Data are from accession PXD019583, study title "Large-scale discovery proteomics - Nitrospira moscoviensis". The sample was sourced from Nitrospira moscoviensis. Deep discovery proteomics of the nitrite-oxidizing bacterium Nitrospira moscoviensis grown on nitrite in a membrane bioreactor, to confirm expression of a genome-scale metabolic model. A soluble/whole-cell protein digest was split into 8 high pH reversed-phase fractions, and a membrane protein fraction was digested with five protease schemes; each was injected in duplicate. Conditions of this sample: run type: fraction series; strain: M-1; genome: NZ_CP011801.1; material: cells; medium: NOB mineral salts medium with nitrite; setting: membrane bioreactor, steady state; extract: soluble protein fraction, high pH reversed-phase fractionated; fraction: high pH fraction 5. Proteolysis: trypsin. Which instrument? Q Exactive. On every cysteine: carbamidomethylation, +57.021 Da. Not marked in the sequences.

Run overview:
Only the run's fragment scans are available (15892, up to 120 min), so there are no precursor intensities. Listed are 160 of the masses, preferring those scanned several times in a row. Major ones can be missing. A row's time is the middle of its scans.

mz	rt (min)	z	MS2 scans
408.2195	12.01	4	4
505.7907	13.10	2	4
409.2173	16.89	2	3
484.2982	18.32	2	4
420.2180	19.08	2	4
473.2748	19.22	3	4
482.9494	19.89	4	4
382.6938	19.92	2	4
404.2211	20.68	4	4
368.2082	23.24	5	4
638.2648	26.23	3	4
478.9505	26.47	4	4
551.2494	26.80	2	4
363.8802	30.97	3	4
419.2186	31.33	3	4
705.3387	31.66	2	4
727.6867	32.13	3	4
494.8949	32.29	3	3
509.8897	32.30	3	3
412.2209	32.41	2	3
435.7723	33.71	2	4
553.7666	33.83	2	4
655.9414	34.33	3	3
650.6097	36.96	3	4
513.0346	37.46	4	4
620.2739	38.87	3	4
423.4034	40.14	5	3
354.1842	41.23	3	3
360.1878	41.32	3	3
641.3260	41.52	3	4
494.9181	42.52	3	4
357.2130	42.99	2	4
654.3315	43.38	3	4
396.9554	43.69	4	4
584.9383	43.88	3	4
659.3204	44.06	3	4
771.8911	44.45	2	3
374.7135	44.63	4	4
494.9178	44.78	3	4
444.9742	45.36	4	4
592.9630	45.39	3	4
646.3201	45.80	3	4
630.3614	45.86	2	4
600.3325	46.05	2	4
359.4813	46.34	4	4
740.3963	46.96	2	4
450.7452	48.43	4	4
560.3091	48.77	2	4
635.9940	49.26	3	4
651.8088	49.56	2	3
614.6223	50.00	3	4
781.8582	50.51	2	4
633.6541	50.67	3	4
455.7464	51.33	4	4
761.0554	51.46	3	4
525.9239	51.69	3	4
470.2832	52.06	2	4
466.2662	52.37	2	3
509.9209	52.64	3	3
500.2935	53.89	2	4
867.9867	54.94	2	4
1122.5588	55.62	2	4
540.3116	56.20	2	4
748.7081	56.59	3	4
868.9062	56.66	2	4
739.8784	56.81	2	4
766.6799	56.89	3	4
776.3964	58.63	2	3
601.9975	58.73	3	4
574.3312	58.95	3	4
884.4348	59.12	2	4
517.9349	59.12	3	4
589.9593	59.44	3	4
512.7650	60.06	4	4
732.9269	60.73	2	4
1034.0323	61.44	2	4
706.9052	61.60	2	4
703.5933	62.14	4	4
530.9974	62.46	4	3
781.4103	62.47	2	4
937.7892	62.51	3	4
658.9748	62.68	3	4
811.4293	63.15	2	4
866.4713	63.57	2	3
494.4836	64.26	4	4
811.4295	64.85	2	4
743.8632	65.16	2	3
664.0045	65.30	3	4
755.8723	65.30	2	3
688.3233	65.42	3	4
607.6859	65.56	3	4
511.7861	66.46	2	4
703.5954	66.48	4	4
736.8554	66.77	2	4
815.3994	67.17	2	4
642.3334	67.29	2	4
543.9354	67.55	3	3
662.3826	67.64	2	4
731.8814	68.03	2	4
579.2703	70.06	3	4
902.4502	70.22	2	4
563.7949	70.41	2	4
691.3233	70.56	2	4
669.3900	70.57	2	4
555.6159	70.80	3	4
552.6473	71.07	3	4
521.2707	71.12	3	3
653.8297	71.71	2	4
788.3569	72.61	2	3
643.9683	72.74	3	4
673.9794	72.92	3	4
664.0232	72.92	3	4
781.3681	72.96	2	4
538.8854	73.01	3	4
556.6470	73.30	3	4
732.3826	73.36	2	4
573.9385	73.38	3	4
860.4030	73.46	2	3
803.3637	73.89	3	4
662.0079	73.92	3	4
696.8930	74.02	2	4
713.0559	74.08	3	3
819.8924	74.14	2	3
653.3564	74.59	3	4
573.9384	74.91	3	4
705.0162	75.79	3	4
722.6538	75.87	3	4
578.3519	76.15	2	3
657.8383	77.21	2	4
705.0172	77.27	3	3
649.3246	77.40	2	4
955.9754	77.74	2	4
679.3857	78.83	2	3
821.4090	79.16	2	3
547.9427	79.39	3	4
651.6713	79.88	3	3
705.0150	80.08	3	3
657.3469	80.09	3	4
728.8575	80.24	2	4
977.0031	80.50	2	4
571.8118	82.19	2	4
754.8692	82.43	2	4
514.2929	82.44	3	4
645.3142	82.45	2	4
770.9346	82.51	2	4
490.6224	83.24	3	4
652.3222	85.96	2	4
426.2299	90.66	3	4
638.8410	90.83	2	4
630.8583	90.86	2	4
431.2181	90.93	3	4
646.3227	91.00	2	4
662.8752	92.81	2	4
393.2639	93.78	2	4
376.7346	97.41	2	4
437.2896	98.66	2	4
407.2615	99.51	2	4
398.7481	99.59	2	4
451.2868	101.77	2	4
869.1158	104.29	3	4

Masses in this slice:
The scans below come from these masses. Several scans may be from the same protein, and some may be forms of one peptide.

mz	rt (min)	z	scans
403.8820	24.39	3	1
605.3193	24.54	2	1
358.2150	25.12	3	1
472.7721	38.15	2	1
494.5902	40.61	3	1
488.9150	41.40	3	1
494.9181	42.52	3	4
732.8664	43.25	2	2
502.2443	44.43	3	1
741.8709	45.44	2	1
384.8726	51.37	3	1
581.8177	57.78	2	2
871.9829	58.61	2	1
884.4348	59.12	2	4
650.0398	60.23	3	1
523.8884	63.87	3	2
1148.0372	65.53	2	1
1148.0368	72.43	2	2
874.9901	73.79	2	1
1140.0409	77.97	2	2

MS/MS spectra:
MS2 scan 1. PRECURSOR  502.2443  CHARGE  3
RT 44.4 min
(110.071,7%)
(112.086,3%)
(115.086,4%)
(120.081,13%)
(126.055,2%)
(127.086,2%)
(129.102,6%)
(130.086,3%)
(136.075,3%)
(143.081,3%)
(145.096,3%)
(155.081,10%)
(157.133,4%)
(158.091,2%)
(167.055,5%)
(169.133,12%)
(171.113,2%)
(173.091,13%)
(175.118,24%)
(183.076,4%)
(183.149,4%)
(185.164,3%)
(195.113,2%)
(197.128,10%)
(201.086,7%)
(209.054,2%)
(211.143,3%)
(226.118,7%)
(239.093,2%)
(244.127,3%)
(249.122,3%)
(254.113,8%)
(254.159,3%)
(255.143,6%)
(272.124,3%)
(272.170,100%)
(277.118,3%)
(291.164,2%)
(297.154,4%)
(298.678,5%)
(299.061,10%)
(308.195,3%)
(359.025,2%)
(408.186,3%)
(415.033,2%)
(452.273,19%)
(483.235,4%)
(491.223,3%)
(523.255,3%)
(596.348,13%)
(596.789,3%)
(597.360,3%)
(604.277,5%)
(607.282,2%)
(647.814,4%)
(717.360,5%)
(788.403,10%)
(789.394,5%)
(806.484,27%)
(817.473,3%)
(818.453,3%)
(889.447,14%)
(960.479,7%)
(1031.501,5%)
Putative IDs: unassigned

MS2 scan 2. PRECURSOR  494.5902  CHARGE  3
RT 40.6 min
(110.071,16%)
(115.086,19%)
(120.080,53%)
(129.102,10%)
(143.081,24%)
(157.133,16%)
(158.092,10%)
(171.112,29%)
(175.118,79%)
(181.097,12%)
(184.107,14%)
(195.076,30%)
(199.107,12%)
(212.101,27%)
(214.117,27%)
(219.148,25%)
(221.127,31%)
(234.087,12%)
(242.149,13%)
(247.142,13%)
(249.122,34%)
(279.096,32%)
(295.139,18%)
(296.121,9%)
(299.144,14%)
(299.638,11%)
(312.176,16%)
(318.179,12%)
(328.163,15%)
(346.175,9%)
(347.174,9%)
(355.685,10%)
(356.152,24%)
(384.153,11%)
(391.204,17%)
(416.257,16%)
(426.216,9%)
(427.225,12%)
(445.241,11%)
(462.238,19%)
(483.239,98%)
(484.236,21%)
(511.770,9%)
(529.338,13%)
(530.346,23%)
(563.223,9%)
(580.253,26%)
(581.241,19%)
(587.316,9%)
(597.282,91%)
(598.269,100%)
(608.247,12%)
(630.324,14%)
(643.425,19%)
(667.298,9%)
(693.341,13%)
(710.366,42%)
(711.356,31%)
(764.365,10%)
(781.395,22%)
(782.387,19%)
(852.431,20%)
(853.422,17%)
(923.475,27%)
Putative IDs:
  NPTFVAAALNGNHR: firm
Fragment annotation: 110.071 -> imm H, 115.086 -> AA-CO internal, 120.080 -> imm F, 143.081 -> AA internal, 158.092 -> y1-NH3, 171.112 -> VA internal, 175.118 -> y1, 181.097 -> PT-H2O internal, 184.107 -> a2, 195.076 -> b2-NH3, 199.107 -> PT internal, 212.101 -> b2, 214.117 -> AAA internal, 219.148 -> FV-CO internal, 221.127 -> TF-CO internal, 242.149 -> VAA internal, 247.142 -> FV internal, 249.122 -> TF internal, 295.139 -> b3-H2O, 296.121 -> b3-NH3, 299.144 -> y5²⁺, 312.176 -> y2, 318.179 -> FVA internal, 328.163 -> PTF-H2O internal, 346.175 -> PTF internal, 347.174 -> y6-NH3²⁺, 355.685 -> y6²⁺, 391.204 -> y7²⁺, 426.216 -> y3, 445.241 -> PTFV internal, 462.238 -> y9²⁺, 483.239 -> y4, 511.770 -> y10²⁺, 580.253 -> y5-NH3, 587.316 -> PTFVAA internal, 597.282 -> y5, 630.324 -> b6, 693.341 -> y6-NH3, 710.366 -> y6, 764.365 -> y7-NH3, 781.395 -> y7, 852.431 -> y8, 923.475 -> y9

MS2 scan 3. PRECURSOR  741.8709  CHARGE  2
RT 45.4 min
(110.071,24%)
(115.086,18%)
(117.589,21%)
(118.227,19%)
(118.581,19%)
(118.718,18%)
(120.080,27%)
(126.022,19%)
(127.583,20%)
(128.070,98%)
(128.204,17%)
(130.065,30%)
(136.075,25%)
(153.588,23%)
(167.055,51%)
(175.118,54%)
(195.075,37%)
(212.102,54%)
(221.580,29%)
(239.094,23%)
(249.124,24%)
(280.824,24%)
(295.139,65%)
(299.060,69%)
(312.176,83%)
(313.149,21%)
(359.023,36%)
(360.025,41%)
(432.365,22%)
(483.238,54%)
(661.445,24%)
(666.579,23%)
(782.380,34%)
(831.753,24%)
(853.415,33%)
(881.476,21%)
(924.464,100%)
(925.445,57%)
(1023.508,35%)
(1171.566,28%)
Against scan 2, the neutral mass is about 0.98 Da heavier. The peaks in common include scan 2's b2, y1, y2 and y4. Shifted by that mass: that scan's y7 to 782.380, y8 to 853.415, y9 to 924.464.
Putative IDs:
  NPTFVAAALN(+0.98)GNHR: good
Fragment annotation: 110.071 -> imm H, 120.080 -> imm F, 175.118 -> y1, 195.075 -> b2-NH3, 212.102 -> b2, 249.124 -> TF internal, 295.139 -> b3-H2O, 312.176 -> y2, 313.149 -> b3, 483.238 -> y4, 782.380 -> y7, 853.415 -> y8, 924.464 -> y9, 1171.566 -> b12

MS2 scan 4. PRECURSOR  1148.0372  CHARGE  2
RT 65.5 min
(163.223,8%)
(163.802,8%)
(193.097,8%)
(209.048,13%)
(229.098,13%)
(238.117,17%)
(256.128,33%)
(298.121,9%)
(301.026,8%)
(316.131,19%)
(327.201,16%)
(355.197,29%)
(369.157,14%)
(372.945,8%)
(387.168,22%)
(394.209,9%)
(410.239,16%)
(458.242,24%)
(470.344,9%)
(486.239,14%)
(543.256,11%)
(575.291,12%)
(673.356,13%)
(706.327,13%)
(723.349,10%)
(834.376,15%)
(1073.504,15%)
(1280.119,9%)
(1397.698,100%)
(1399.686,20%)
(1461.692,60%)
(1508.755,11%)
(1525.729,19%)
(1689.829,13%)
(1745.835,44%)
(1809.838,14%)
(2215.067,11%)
Putative IDs:
  MPSAVGYQPNLSTEM(+15.99)GALQER: good
Fragment annotation: 229.098 -> b2, 238.117 -> PSA-H2O internal, 256.128 -> PSA internal, 298.121 -> b3-H2O, 316.131 -> b3, 355.197 -> PSAV internal, 369.157 -> b4-H2O, 387.168 -> b4, 458.242 -> a5, 486.239 -> b5, 543.256 -> b6, 673.356 -> y6, 706.327 -> b7, 834.376 -> b8, 1073.504 -> y20-H2O²⁺, 1397.698 -> y13-CH4SO, 1461.692 -> y13, 1745.835 -> y16-CH4SO, 1809.838 -> y16

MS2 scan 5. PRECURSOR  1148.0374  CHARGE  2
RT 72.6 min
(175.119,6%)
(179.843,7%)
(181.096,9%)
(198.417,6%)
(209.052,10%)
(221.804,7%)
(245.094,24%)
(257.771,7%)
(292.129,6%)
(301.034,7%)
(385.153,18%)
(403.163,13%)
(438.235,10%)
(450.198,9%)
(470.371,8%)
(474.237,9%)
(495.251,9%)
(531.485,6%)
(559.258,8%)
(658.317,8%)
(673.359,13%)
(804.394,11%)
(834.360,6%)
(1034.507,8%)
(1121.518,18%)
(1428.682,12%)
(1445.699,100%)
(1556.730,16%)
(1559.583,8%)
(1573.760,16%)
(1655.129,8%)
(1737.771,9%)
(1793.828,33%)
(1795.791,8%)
Putative IDs:
  M(+15.99)PSAVGYQPNLSTEMGALQER: firm
Fragment annotation: 175.119 -> y1, 181.096 -> b2-CH4SO, 245.094 -> b2, 292.129 -> YQ internal, 385.153 -> b4-H2O, 403.163 -> b4, 438.235 -> b5-CH4SO, 495.251 -> b6-CH4SO, 559.258 -> b6, 658.317 -> b7-CH4SO, 673.359 -> y6, 804.394 -> y7, 1121.518 -> y10, 1428.682 -> y13-NH3, 1445.699 -> y13, 1556.730 -> y14-NH3, 1573.760 -> y14, 1793.828 -> y16

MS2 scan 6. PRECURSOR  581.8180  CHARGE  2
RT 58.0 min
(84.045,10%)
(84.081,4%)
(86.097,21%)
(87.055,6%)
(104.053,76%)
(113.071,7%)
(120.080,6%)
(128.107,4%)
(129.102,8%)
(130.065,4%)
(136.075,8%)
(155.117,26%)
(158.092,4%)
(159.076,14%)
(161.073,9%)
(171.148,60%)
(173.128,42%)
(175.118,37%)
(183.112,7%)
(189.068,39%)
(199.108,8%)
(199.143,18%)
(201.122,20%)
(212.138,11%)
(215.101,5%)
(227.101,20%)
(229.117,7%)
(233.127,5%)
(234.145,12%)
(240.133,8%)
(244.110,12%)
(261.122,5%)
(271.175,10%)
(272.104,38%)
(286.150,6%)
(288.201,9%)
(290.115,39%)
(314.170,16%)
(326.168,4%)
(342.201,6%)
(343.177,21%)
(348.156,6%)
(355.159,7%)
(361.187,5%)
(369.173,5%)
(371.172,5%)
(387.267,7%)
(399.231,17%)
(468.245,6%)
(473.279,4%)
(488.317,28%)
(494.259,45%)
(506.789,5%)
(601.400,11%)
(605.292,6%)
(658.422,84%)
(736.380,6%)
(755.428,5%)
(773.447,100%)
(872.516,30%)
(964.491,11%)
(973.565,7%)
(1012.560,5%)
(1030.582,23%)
Putative IDs:
  MGTVDGLTVLR at M+1: good
Fragment annotation: 86.097 -> imm L/I, 104.053 -> imm M, 158.092 -> y1-NH3, 159.076 -> GT internal, 161.073 -> a2, 173.128 -> TV-CO internal, 175.118 -> y1, 183.112 -> TV-H2O internal, 189.068 -> b2, 201.122 -> TV internal, 215.101 -> VD internal, 271.175 -> y2-NH3, 272.104 -> b3-H2O, 288.201 -> y2, 290.115 -> b3, 371.172 -> b4-H2O, 387.267 -> y3, 488.317 -> y4, 506.789 -> y10-H2O²⁺, 601.400 -> y5, 658.422 -> y6, 773.447 -> y7, 872.516 -> y8, 973.565 -> y9, 1030.582 -> y10
Probably co-isolated: VVDLLEPYSK, charge 2, m/z 581.82; its peaks: 199.143 -> b2, 234.145 -> y2, 314.170 -> b3, 494.259 -> y4, 736.380 -> y6, 964.491 -> y8

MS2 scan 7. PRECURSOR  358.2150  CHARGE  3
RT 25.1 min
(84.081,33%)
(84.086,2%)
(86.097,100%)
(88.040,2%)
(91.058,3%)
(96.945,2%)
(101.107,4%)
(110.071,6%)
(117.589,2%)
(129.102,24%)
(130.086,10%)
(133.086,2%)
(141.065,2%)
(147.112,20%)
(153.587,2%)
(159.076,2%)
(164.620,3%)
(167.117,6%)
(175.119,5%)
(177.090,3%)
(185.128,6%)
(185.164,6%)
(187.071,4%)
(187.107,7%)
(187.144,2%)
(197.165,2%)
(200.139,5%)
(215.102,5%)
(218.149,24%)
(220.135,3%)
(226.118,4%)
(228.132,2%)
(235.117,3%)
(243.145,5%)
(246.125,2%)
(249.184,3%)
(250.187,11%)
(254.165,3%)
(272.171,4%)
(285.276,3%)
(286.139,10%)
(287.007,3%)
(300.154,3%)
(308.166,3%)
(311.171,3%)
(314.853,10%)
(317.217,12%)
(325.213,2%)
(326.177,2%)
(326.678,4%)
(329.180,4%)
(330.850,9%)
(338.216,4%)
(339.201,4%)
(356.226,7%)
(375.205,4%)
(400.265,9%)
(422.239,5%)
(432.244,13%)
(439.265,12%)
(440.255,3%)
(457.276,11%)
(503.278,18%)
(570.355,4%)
Putative IDs:
  KNITIADVAK: firm
Fragment annotation: 84.081 -> imm K-NH3, 86.097 -> imm L/I, 88.040 -> imm D, 101.107 -> a1, 129.102 -> y1-H2O, 130.086 -> y1-NH3, 147.112 -> y1, 159.076 -> AD-CO internal, 185.128 -> IA internal, 187.071 -> AD internal, 187.107 -> DV-CO internal, 200.139 -> y2-H2O, 215.102 -> DV internal, 218.149 -> y2, 220.135 -> b4-H2O²⁺, 226.118 -> b2-NH3, 228.132 -> NI internal, 243.145 -> b2, 286.139 -> ADV internal, 300.154 -> IAD internal, 311.171 -> NIT-H2O internal, 317.217 -> y3, 329.180 -> NIT internal, 338.216 -> b3-H2O, 339.201 -> b3-NH3, 356.226 -> b3, 432.244 -> y4, 439.265 -> b4-H2O, 457.276 -> b4, 503.278 -> y5, 570.355 -> b5

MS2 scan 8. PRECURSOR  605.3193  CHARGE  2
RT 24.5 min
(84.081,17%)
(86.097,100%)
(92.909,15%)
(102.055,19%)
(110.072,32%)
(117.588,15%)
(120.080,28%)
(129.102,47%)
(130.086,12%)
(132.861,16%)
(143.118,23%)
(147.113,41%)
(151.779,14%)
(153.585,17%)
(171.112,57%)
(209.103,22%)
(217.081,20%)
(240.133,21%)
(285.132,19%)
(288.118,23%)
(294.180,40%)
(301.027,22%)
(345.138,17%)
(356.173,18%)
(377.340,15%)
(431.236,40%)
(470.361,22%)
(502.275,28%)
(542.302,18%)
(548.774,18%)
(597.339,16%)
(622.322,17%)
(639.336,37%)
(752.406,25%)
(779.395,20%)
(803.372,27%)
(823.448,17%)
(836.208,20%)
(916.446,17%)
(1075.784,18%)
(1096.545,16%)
Putative IDs:
  LGSEALHAHFK: firm
Fragment annotation: 84.081 -> imm K-NH3, 86.097 -> imm L/I, 102.055 -> imm E, 110.072 -> imm H, 120.080 -> imm F, 129.102 -> y1-H2O, 130.086 -> y1-NH3, 143.118 -> a2, 147.113 -> y1, 171.112 -> b2, 209.103 -> HA internal, 217.081 -> SE internal, 240.133 -> b3-H2O, 285.132 -> HF internal, 288.118 -> SEA internal, 294.180 -> y2, 345.138 -> GSEA internal, 431.236 -> y3, 502.275 -> y4, 548.774 -> y10²⁺, 622.322 -> y5-NH3, 639.336 -> y5, 752.406 -> y6, 779.395 -> b8, 823.448 -> y7, 916.446 -> b9, 1096.545 -> y10

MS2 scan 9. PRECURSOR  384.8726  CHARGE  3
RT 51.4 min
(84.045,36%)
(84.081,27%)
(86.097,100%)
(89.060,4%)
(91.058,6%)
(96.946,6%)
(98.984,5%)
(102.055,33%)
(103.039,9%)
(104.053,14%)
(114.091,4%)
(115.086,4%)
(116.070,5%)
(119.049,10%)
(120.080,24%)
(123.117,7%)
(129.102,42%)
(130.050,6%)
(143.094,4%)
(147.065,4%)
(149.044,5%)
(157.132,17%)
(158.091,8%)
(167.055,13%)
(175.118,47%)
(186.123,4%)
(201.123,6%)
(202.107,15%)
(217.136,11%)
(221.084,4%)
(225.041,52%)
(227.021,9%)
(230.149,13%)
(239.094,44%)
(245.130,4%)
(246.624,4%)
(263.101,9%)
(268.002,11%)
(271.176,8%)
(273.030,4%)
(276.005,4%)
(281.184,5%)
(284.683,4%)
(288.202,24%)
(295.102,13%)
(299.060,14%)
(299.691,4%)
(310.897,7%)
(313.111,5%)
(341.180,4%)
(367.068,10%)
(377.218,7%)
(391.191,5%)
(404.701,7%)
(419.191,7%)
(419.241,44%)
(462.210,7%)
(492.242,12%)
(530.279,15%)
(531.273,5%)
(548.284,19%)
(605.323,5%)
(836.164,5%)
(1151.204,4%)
Putative IDs:
  TKFDLEMIR: firm
Fragment annotation: 84.045 -> imm E-H2O, 84.081 -> imm K-NH3, 86.097 -> imm L/I, 102.055 -> imm E, 104.053 -> imm M, 120.080 -> imm F, 158.091 -> y1-NH3, 175.118 -> y1, 230.149 -> b2, 246.624 -> b4²⁺, 271.176 -> y2-NH3, 288.202 -> y2, 377.218 -> b3, 419.241 -> y3, 492.242 -> b4, 530.279 -> y4-H2O, 548.284 -> y4, 605.323 -> b5

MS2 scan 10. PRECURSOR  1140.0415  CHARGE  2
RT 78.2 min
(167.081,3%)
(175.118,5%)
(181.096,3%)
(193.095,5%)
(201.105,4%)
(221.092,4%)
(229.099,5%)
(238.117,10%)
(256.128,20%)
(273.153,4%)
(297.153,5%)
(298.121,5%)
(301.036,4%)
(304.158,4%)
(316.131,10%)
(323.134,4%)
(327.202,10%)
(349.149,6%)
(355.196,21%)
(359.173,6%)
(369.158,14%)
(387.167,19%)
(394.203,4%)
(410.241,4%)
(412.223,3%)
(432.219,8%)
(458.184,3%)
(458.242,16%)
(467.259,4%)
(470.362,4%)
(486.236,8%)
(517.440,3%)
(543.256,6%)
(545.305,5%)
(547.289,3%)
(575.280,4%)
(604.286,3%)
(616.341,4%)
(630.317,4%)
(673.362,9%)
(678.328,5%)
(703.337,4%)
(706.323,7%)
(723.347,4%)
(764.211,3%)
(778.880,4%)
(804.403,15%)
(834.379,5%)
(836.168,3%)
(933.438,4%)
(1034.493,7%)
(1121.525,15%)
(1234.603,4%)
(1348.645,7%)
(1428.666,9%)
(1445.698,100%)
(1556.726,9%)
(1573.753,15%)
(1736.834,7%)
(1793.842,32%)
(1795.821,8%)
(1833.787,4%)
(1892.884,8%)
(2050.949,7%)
Against scan 4, this peptide measures about 15.99 Da lighter. Recurring here: scan 4's b2, b3, b4, b5, b6, b7, b8 and y6. Moved by the same mass: that scan's y13 to 1445.698, y16 to 1793.842.
Putative IDs:
  MPSAVGYQPNLSTEMGALQER: firm
Fragment annotation: 175.118 -> y1, 193.095 -> GY-CO internal, 201.105 -> a2, 221.092 -> GY internal, 229.099 -> b2, 238.117 -> PSA-H2O internal, 256.128 -> PSA internal, 298.121 -> b3-H2O, 304.158 -> y2, 316.131 -> b3, 349.149 -> GYQ internal, 355.196 -> PSAV internal, 359.173 -> a4, 369.158 -> b4-H2O, 387.167 -> b4, 432.219 -> y3, 458.242 -> a5, 486.236 -> b5, 543.256 -> b6, 545.305 -> y4, 575.280 -> PSAVGY internal, 616.341 -> y5, 673.362 -> y6, 678.328 -> a7, 706.323 -> b7, 723.347 -> y13²⁺, 778.880 -> y14-NH3²⁺, 804.403 -> y7, 834.379 -> b8, 933.438 -> y8, 1034.493 -> y9, 1121.525 -> y10, 1234.603 -> y11, 1348.645 -> y12, 1428.666 -> y13-NH3, 1445.698 -> y13, 1556.726 -> y14-NH3, 1573.753 -> y14, 1736.834 -> y15, 1793.842 -> y16, 1892.884 -> y17, 2050.949 -> y19

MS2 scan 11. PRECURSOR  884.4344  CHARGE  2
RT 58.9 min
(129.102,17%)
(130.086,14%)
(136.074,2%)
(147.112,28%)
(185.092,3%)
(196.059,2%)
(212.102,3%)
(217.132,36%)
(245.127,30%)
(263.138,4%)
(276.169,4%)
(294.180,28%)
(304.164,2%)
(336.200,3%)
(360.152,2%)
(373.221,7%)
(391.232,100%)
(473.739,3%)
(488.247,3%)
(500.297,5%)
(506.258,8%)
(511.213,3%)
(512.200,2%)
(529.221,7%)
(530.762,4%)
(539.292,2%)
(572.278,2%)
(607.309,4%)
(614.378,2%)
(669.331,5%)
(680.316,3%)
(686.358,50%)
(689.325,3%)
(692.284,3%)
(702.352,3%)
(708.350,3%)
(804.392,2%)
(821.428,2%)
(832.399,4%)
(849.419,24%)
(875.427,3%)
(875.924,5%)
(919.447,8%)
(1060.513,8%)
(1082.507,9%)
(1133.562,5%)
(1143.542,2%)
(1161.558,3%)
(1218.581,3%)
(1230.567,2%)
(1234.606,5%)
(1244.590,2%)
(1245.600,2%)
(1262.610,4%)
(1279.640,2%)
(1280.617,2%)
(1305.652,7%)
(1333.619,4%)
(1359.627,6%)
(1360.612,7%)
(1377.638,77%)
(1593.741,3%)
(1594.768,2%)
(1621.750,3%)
Putative IDs:
  FPVRADYPNTTDPFK: firm
Fragment annotation: 129.102 -> y1-H2O, 130.086 -> y1-NH3, 136.074 -> imm Y, 147.112 -> y1, 212.102 -> PN internal, 217.132 -> a2, 245.127 -> b2, 276.169 -> y2-H2O, 294.180 -> y2, 360.152 -> DPF internal, 373.221 -> y3-H2O, 391.232 -> y3, 473.739 -> b8²⁺, 488.247 -> y4-H2O, 500.297 -> b4, 506.258 -> y4, 529.221 -> PNTTD internal, 530.762 -> b9²⁺, 539.292 -> PVRAD internal, 572.278 -> b10-H2O²⁺, 607.309 -> y5, 669.331 -> b6-NH3, 680.316 -> b12-H2O²⁺, 686.358 -> b6, 689.325 -> b12²⁺, 702.352 -> PVRADY internal, 708.350 -> y6, 804.392 -> y7-H2O, 821.428 -> a7, 832.399 -> b7-NH3, 849.419 -> b7, 875.427 -> p-H2O²⁺, 875.924 -> p-NH3²⁺, 919.447 -> y8, 1060.513 -> b9, 1082.507 -> y9, 1133.562 -> a10, 1143.542 -> b10-H2O, 1161.558 -> b10, 1234.606 -> a11, 1244.590 -> b11-H2O, 1245.600 -> b11-H2O M+1, 1262.610 -> b11, 1359.627 -> b12-H2O, 1360.612 -> b12-NH3, 1377.638 -> b12, 1621.750 -> b14

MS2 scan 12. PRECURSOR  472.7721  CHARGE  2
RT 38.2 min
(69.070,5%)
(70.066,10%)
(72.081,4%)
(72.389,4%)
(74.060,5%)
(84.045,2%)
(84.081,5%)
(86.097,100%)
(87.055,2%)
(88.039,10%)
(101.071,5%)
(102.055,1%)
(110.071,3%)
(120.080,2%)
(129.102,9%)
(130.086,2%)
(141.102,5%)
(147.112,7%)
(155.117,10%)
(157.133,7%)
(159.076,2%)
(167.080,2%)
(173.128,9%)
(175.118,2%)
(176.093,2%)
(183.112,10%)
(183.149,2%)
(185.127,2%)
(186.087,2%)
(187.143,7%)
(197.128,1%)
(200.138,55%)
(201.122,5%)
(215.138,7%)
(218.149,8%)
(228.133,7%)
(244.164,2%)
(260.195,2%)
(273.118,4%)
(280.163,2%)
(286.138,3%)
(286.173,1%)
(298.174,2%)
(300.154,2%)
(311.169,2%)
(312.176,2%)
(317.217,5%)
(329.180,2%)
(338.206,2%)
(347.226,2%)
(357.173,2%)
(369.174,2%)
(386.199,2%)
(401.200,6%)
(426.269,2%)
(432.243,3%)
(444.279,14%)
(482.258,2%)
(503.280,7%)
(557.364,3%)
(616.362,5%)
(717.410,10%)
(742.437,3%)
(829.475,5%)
Against scan 7, this peptide measures about 128.09 Da lighter. The peaks in common include that scan's y1, y2, y3, y4 and y5. Shifted by that mass: scan 7's b3 to 228.133 (b2 here), b4 to 329.180 (b3 here).
Putative IDs:
  NITIADVAK: firm
Fragment annotation: 72.081 -> imm V, 74.060 -> imm T, 84.081 -> imm K-NH3, 86.097 -> imm L/I, 87.055 -> a1, 88.039 -> imm D, 129.102 -> y1-H2O, 130.086 -> y1-NH3, 147.112 -> y1, 157.133 -> IA-CO internal, 185.127 -> IA internal, 187.143 -> IT-CO internal, 197.128 -> IT-H2O internal, 200.138 -> a2, 201.122 -> y2-NH3, 215.138 -> IT internal, 218.149 -> y2, 228.133 -> b2, 286.138 -> ADV internal, 286.173 -> TIA internal, 300.154 -> IAD internal, 311.169 -> b3-H2O, 317.217 -> y3, 329.180 -> b3, 357.173 -> ADVA internal, 401.200 -> TIAD internal, 432.243 -> y4, 503.280 -> y5, 616.362 -> y6, 717.410 -> y7
Probably co-isolated: ISGQLPSLK, charge 2, m/z 471.78; its peaks: 260.195 -> y2, 347.226 -> y3, 386.199 -> b4, 444.279 -> y4, 557.364 -> y5, 742.437 -> y7, 829.475 -> y8

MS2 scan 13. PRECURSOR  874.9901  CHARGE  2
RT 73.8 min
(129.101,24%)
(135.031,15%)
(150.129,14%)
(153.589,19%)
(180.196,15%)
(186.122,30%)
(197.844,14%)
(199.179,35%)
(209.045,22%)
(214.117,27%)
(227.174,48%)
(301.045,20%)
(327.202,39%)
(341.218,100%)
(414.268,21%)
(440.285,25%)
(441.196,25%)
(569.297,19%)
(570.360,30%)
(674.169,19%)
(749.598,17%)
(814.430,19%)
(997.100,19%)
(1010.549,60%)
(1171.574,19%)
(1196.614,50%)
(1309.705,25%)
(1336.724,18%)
Putative IDs:
  LINVLGEPVDEK(+27.99)GPIK: good
Fragment annotation: 129.101 -> y1-H2O, 186.122 -> NV-CO internal, 199.179 -> a2, 214.117 -> NV internal, 227.174 -> b2, 327.202 -> INV internal, 341.218 -> b3, 414.268 -> y4, 440.285 -> b4, 441.196 -> EPVD internal, 570.360 -> y5, 814.430 -> y7, 1010.549 -> y9, 1196.614 -> y11, 1309.705 -> y12

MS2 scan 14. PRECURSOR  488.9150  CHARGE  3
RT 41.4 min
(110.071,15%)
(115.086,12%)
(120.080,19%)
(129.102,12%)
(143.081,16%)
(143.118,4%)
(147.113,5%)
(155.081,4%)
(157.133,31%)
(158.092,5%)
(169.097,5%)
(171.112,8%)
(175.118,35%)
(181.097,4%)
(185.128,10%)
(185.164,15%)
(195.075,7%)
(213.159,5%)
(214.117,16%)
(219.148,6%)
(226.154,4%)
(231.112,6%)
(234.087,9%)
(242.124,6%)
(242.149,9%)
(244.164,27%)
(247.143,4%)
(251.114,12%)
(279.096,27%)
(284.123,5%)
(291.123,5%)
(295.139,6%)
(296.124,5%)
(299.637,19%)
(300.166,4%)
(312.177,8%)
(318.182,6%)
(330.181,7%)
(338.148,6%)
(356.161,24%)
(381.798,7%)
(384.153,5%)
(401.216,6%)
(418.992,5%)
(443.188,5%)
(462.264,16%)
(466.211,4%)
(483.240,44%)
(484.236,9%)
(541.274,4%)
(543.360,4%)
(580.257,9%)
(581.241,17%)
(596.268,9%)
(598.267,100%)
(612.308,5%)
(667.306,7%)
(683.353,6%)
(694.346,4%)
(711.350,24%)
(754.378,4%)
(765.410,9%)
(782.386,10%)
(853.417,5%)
Putative IDs:
  N(-17.03)PTFVAAALNGNHR: speculative
  NPTFVAAALN(-17.03)GNHR: speculative
The doubt is over which residue is modified.
Fragment annotation for the first candidate: 110.071 -> imm H, 120.080 -> imm F, 158.092 -> y1-NH3, 175.118 -> y1, 195.075 -> b2, 214.117 -> AAA internal, 242.124 -> y4²⁺, 242.149 -> VAA internal, 279.096 -> b3-NH3, 296.124 -> b3, 312.177 -> y2, 318.182 -> FVA internal, 443.188 -> b4, 466.211 -> y4-NH3, 483.240 -> y4, 580.257 -> y5-NH3, 596.268 -> b6-NH3, 667.306 -> b7-NH3

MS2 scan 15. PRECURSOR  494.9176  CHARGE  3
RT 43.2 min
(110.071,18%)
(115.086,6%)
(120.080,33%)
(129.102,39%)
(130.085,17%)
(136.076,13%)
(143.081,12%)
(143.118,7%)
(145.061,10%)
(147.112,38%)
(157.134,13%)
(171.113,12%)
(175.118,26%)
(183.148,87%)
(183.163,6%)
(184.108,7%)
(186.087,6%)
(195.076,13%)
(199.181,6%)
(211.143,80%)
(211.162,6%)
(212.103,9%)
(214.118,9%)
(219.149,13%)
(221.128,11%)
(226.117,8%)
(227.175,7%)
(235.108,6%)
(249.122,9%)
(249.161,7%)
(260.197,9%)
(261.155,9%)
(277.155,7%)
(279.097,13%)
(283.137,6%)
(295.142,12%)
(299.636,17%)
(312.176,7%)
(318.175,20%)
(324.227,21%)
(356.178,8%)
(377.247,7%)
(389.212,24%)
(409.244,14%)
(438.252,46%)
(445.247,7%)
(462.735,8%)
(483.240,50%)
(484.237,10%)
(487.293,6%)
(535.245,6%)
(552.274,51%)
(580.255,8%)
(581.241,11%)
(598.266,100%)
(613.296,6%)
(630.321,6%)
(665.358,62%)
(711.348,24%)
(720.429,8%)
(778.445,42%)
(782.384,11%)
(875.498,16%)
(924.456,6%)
Same neutral mass as scan 3, in a different charge state, but 2 min earlier. Recurring here: scan 3's b2, y1, y2, y4, y7 and y9.
Putative IDs:
  NPTFVAAALN(+0.98)GNHR: firm
Fragment annotation: 110.071 -> imm H, 120.080 -> imm F, 175.118 -> y1, 184.108 -> a2, 195.076 -> b2-NH3, 212.103 -> b2, 214.118 -> AAA internal, 295.142 -> b3-H2O, 299.636 -> y5²⁺, 312.176 -> y2, 356.178 -> y6²⁺, 462.735 -> y9²⁺, 483.240 -> y4, 581.241 -> y5-NH3, 598.266 -> y5, 613.296 -> b6-NH3, 630.321 -> b6, 711.348 -> y6, 782.384 -> y7, 924.456 -> y9

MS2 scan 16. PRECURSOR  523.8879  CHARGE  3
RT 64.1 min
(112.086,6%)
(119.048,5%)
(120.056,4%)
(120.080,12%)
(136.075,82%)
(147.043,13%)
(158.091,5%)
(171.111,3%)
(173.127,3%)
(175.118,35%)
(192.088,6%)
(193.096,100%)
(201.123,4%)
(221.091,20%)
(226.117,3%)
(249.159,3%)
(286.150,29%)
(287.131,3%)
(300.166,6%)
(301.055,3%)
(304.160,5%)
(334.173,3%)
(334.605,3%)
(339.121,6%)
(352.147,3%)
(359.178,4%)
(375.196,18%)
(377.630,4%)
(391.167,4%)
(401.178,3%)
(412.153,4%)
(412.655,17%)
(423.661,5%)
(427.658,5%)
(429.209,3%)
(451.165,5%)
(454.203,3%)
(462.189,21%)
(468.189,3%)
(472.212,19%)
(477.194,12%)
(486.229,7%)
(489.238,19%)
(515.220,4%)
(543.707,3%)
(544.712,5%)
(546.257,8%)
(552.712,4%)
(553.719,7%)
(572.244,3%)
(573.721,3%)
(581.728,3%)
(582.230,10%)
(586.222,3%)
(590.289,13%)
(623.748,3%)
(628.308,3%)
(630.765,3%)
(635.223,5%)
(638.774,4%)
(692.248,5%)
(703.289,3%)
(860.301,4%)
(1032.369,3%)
Putative IDs: unknown

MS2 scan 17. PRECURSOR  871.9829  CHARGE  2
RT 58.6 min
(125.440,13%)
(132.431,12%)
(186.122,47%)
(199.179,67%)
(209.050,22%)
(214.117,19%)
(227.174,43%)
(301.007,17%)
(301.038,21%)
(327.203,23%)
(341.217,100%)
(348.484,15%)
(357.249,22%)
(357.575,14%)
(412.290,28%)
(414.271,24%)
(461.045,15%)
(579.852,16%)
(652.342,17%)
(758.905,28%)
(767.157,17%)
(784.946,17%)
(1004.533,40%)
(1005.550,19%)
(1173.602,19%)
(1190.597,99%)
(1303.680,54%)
Putative IDs:
  LINVLGEPVDEKGPIK plus a sodium ion in place of a proton (+21.982 Da), site not determined: tentative
Fragment annotation: 186.122 -> KG internal, 199.179 -> a2, 214.117 -> NV internal, 227.174 -> b2, 327.203 -> INV internal, 341.217 -> b3, 357.249 -> y3, 414.271 -> y4, 652.342 -> y12²⁺, 758.905 -> y14²⁺, 1004.533 -> y9, 1190.597 -> y11, 1303.680 -> y12

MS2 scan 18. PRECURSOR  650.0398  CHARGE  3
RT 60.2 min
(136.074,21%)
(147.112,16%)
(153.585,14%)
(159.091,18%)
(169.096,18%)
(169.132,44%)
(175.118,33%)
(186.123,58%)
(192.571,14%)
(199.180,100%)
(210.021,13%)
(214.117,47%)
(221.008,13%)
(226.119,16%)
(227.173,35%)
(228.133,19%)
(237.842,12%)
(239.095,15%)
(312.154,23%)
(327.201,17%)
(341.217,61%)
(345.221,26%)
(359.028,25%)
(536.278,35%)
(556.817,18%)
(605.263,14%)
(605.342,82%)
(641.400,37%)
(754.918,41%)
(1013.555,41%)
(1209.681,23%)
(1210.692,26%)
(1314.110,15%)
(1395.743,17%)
Compared with scan 13, this peptide measures about 199.13 Da heavier. Shared peaks include scan 13's b2 and b3. Moved by the same mass: that scan's y7 to 1013.555 (y9 here), y9 to 1209.681 (y11 here), y11 to 1395.743 (y13 here).
Putative IDs:
  LINVLGEPVDEKGPIK(+27.99)AK: good
Fragment annotation: 147.112 -> y1, 186.123 -> KG internal, 199.180 -> a2, 214.117 -> NV internal, 227.173 -> b2, 228.133 -> IN internal, 312.154 -> PVD internal, 327.201 -> INV internal, 341.217 -> b3, 556.817 -> y10²⁺, 605.342 -> y11²⁺, 641.400 -> y6, 754.918 -> y14²⁺, 1013.555 -> y9, 1209.681 -> y11, 1210.692 -> y11 M+1, 1395.743 -> y13

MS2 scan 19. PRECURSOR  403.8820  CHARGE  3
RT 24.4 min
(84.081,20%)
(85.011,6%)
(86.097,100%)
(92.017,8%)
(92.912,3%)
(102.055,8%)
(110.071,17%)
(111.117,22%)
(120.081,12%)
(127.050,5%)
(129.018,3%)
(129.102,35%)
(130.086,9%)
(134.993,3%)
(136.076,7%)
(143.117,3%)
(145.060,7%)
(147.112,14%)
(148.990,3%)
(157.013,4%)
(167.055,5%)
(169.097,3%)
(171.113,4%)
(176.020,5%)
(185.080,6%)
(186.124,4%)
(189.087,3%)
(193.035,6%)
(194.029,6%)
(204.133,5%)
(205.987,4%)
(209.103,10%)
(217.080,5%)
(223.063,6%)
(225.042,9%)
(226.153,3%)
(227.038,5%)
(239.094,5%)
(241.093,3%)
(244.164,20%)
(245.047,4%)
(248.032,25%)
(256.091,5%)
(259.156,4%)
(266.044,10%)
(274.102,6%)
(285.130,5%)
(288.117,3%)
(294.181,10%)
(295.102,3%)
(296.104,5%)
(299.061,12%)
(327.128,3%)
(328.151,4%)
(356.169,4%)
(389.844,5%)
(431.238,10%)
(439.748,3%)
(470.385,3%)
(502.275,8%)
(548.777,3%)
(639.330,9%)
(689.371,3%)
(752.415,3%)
Same neutral mass as scan 8, at another charge and at about the same time. The peaks in common include scan 8's b2, y1, y2, y3, y4, y5, y6 and y10²⁺.
Putative IDs:
  LGSEALHAHFK: firm
Fragment annotation: 84.081 -> imm K-NH3, 86.097 -> imm L/I, 102.055 -> imm E, 110.071 -> imm H, 120.081 -> imm F, 129.102 -> y1-H2O, 130.086 -> y1-NH3, 143.117 -> a2, 147.112 -> y1, 171.113 -> b2, 256.091 -> GSE-H2O internal, 274.102 -> GSE internal, 288.117 -> SEA internal, 294.181 -> y2, 356.169 -> AHF internal, 431.238 -> y3, 502.275 -> y4, 548.777 -> y10²⁺, 639.330 -> y5, 752.415 -> y6

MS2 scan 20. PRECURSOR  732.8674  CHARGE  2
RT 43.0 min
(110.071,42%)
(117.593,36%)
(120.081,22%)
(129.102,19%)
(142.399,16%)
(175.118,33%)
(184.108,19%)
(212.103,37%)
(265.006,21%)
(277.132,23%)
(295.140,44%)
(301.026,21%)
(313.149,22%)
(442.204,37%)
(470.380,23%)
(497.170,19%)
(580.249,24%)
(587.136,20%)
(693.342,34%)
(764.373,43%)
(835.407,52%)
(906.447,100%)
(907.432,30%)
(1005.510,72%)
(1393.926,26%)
Putative IDs:
  NPTFVAAALNGN(-17.03)HR: speculative
  NPTFVAAALN(-17.03)GNHR: speculative
The doubt is over which residue is modified.
Fragment annotation for the first candidate: 110.071 -> imm H, 120.081 -> imm F, 175.118 -> y1, 184.108 -> a2, 212.103 -> b2, 295.140 -> b3-H2O, 313.149 -> b3, 442.204 -> b4-H2O, 580.249 -> y5, 693.342 -> y6, 764.373 -> y7, 835.407 -> y8, 906.447 -> y9, 1005.510 -> y10

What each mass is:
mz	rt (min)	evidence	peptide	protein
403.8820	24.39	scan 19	LGSEALHAHFK	Ferredoxin, 2Fe-2S (A0A0K2G9D9)
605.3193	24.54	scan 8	LGSEALHAHFK	Ferredoxin, 2Fe-2S (A0A0K2G9D9)
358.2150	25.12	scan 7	KNITIADVAK	cynS
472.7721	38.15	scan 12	NITIADVAK	cynS
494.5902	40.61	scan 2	NPTFVAAALNGNHR	cynS
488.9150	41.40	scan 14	N(-17.03)PTFVAAALNGNHR (only a guess)	cynS, if the peptide is right
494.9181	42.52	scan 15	NPTFVAAALN(+0.98)GNHR	cynS
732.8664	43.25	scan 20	NPTFVAAALNGN(-17.03)HR (only a guess)	cynS, if the peptide is right
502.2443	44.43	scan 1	unknown	-
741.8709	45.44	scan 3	NPTFVAAALN(+0.98)GNHR	cynS
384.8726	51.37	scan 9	TKFDLEMIR	uvrB
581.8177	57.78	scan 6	MGTVDGLTVLR at M+1	atoC
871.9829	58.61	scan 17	LINVLGEPVDEKGPIK with a sodium ion in place of a proton (+21.982 Da) (unlocalised) (only a guess)	atpD, if the peptide is right
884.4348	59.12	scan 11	FPVRADYPNTTDPFK	cynS
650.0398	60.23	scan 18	LINVLGEPVDEKGPIK(+27.99)AK	atpD
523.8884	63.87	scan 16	unknown	-
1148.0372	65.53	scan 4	MPSAVGYQPNLSTEM(+15.99)GALQER	atpD
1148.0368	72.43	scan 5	M(+15.99)PSAVGYQPNLSTEMGALQER	atpD
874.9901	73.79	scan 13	LINVLGEPVDEK(+27.99)GPIK	atpD
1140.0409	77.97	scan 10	MPSAVGYQPNLSTEMGALQER	atpD

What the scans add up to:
- Scans 2, 3, 7, 11, 12 and 15: 4 peptides of Cyanate hydratase (cynS, A0A0K2GAS4). These scans cover residues 17-26, 31-44 and 70-84 of its 146 residues. Scans 14 and 20 may belong here too.
- Scans 4, 5, 10, 13 and 18: 3 peptides of ATP synthase subunit beta (atpD, A0A0K2G7Z8). These scans cover residues 96-113 and 278-298 of its 480 residues. Scan 17 may belong here too.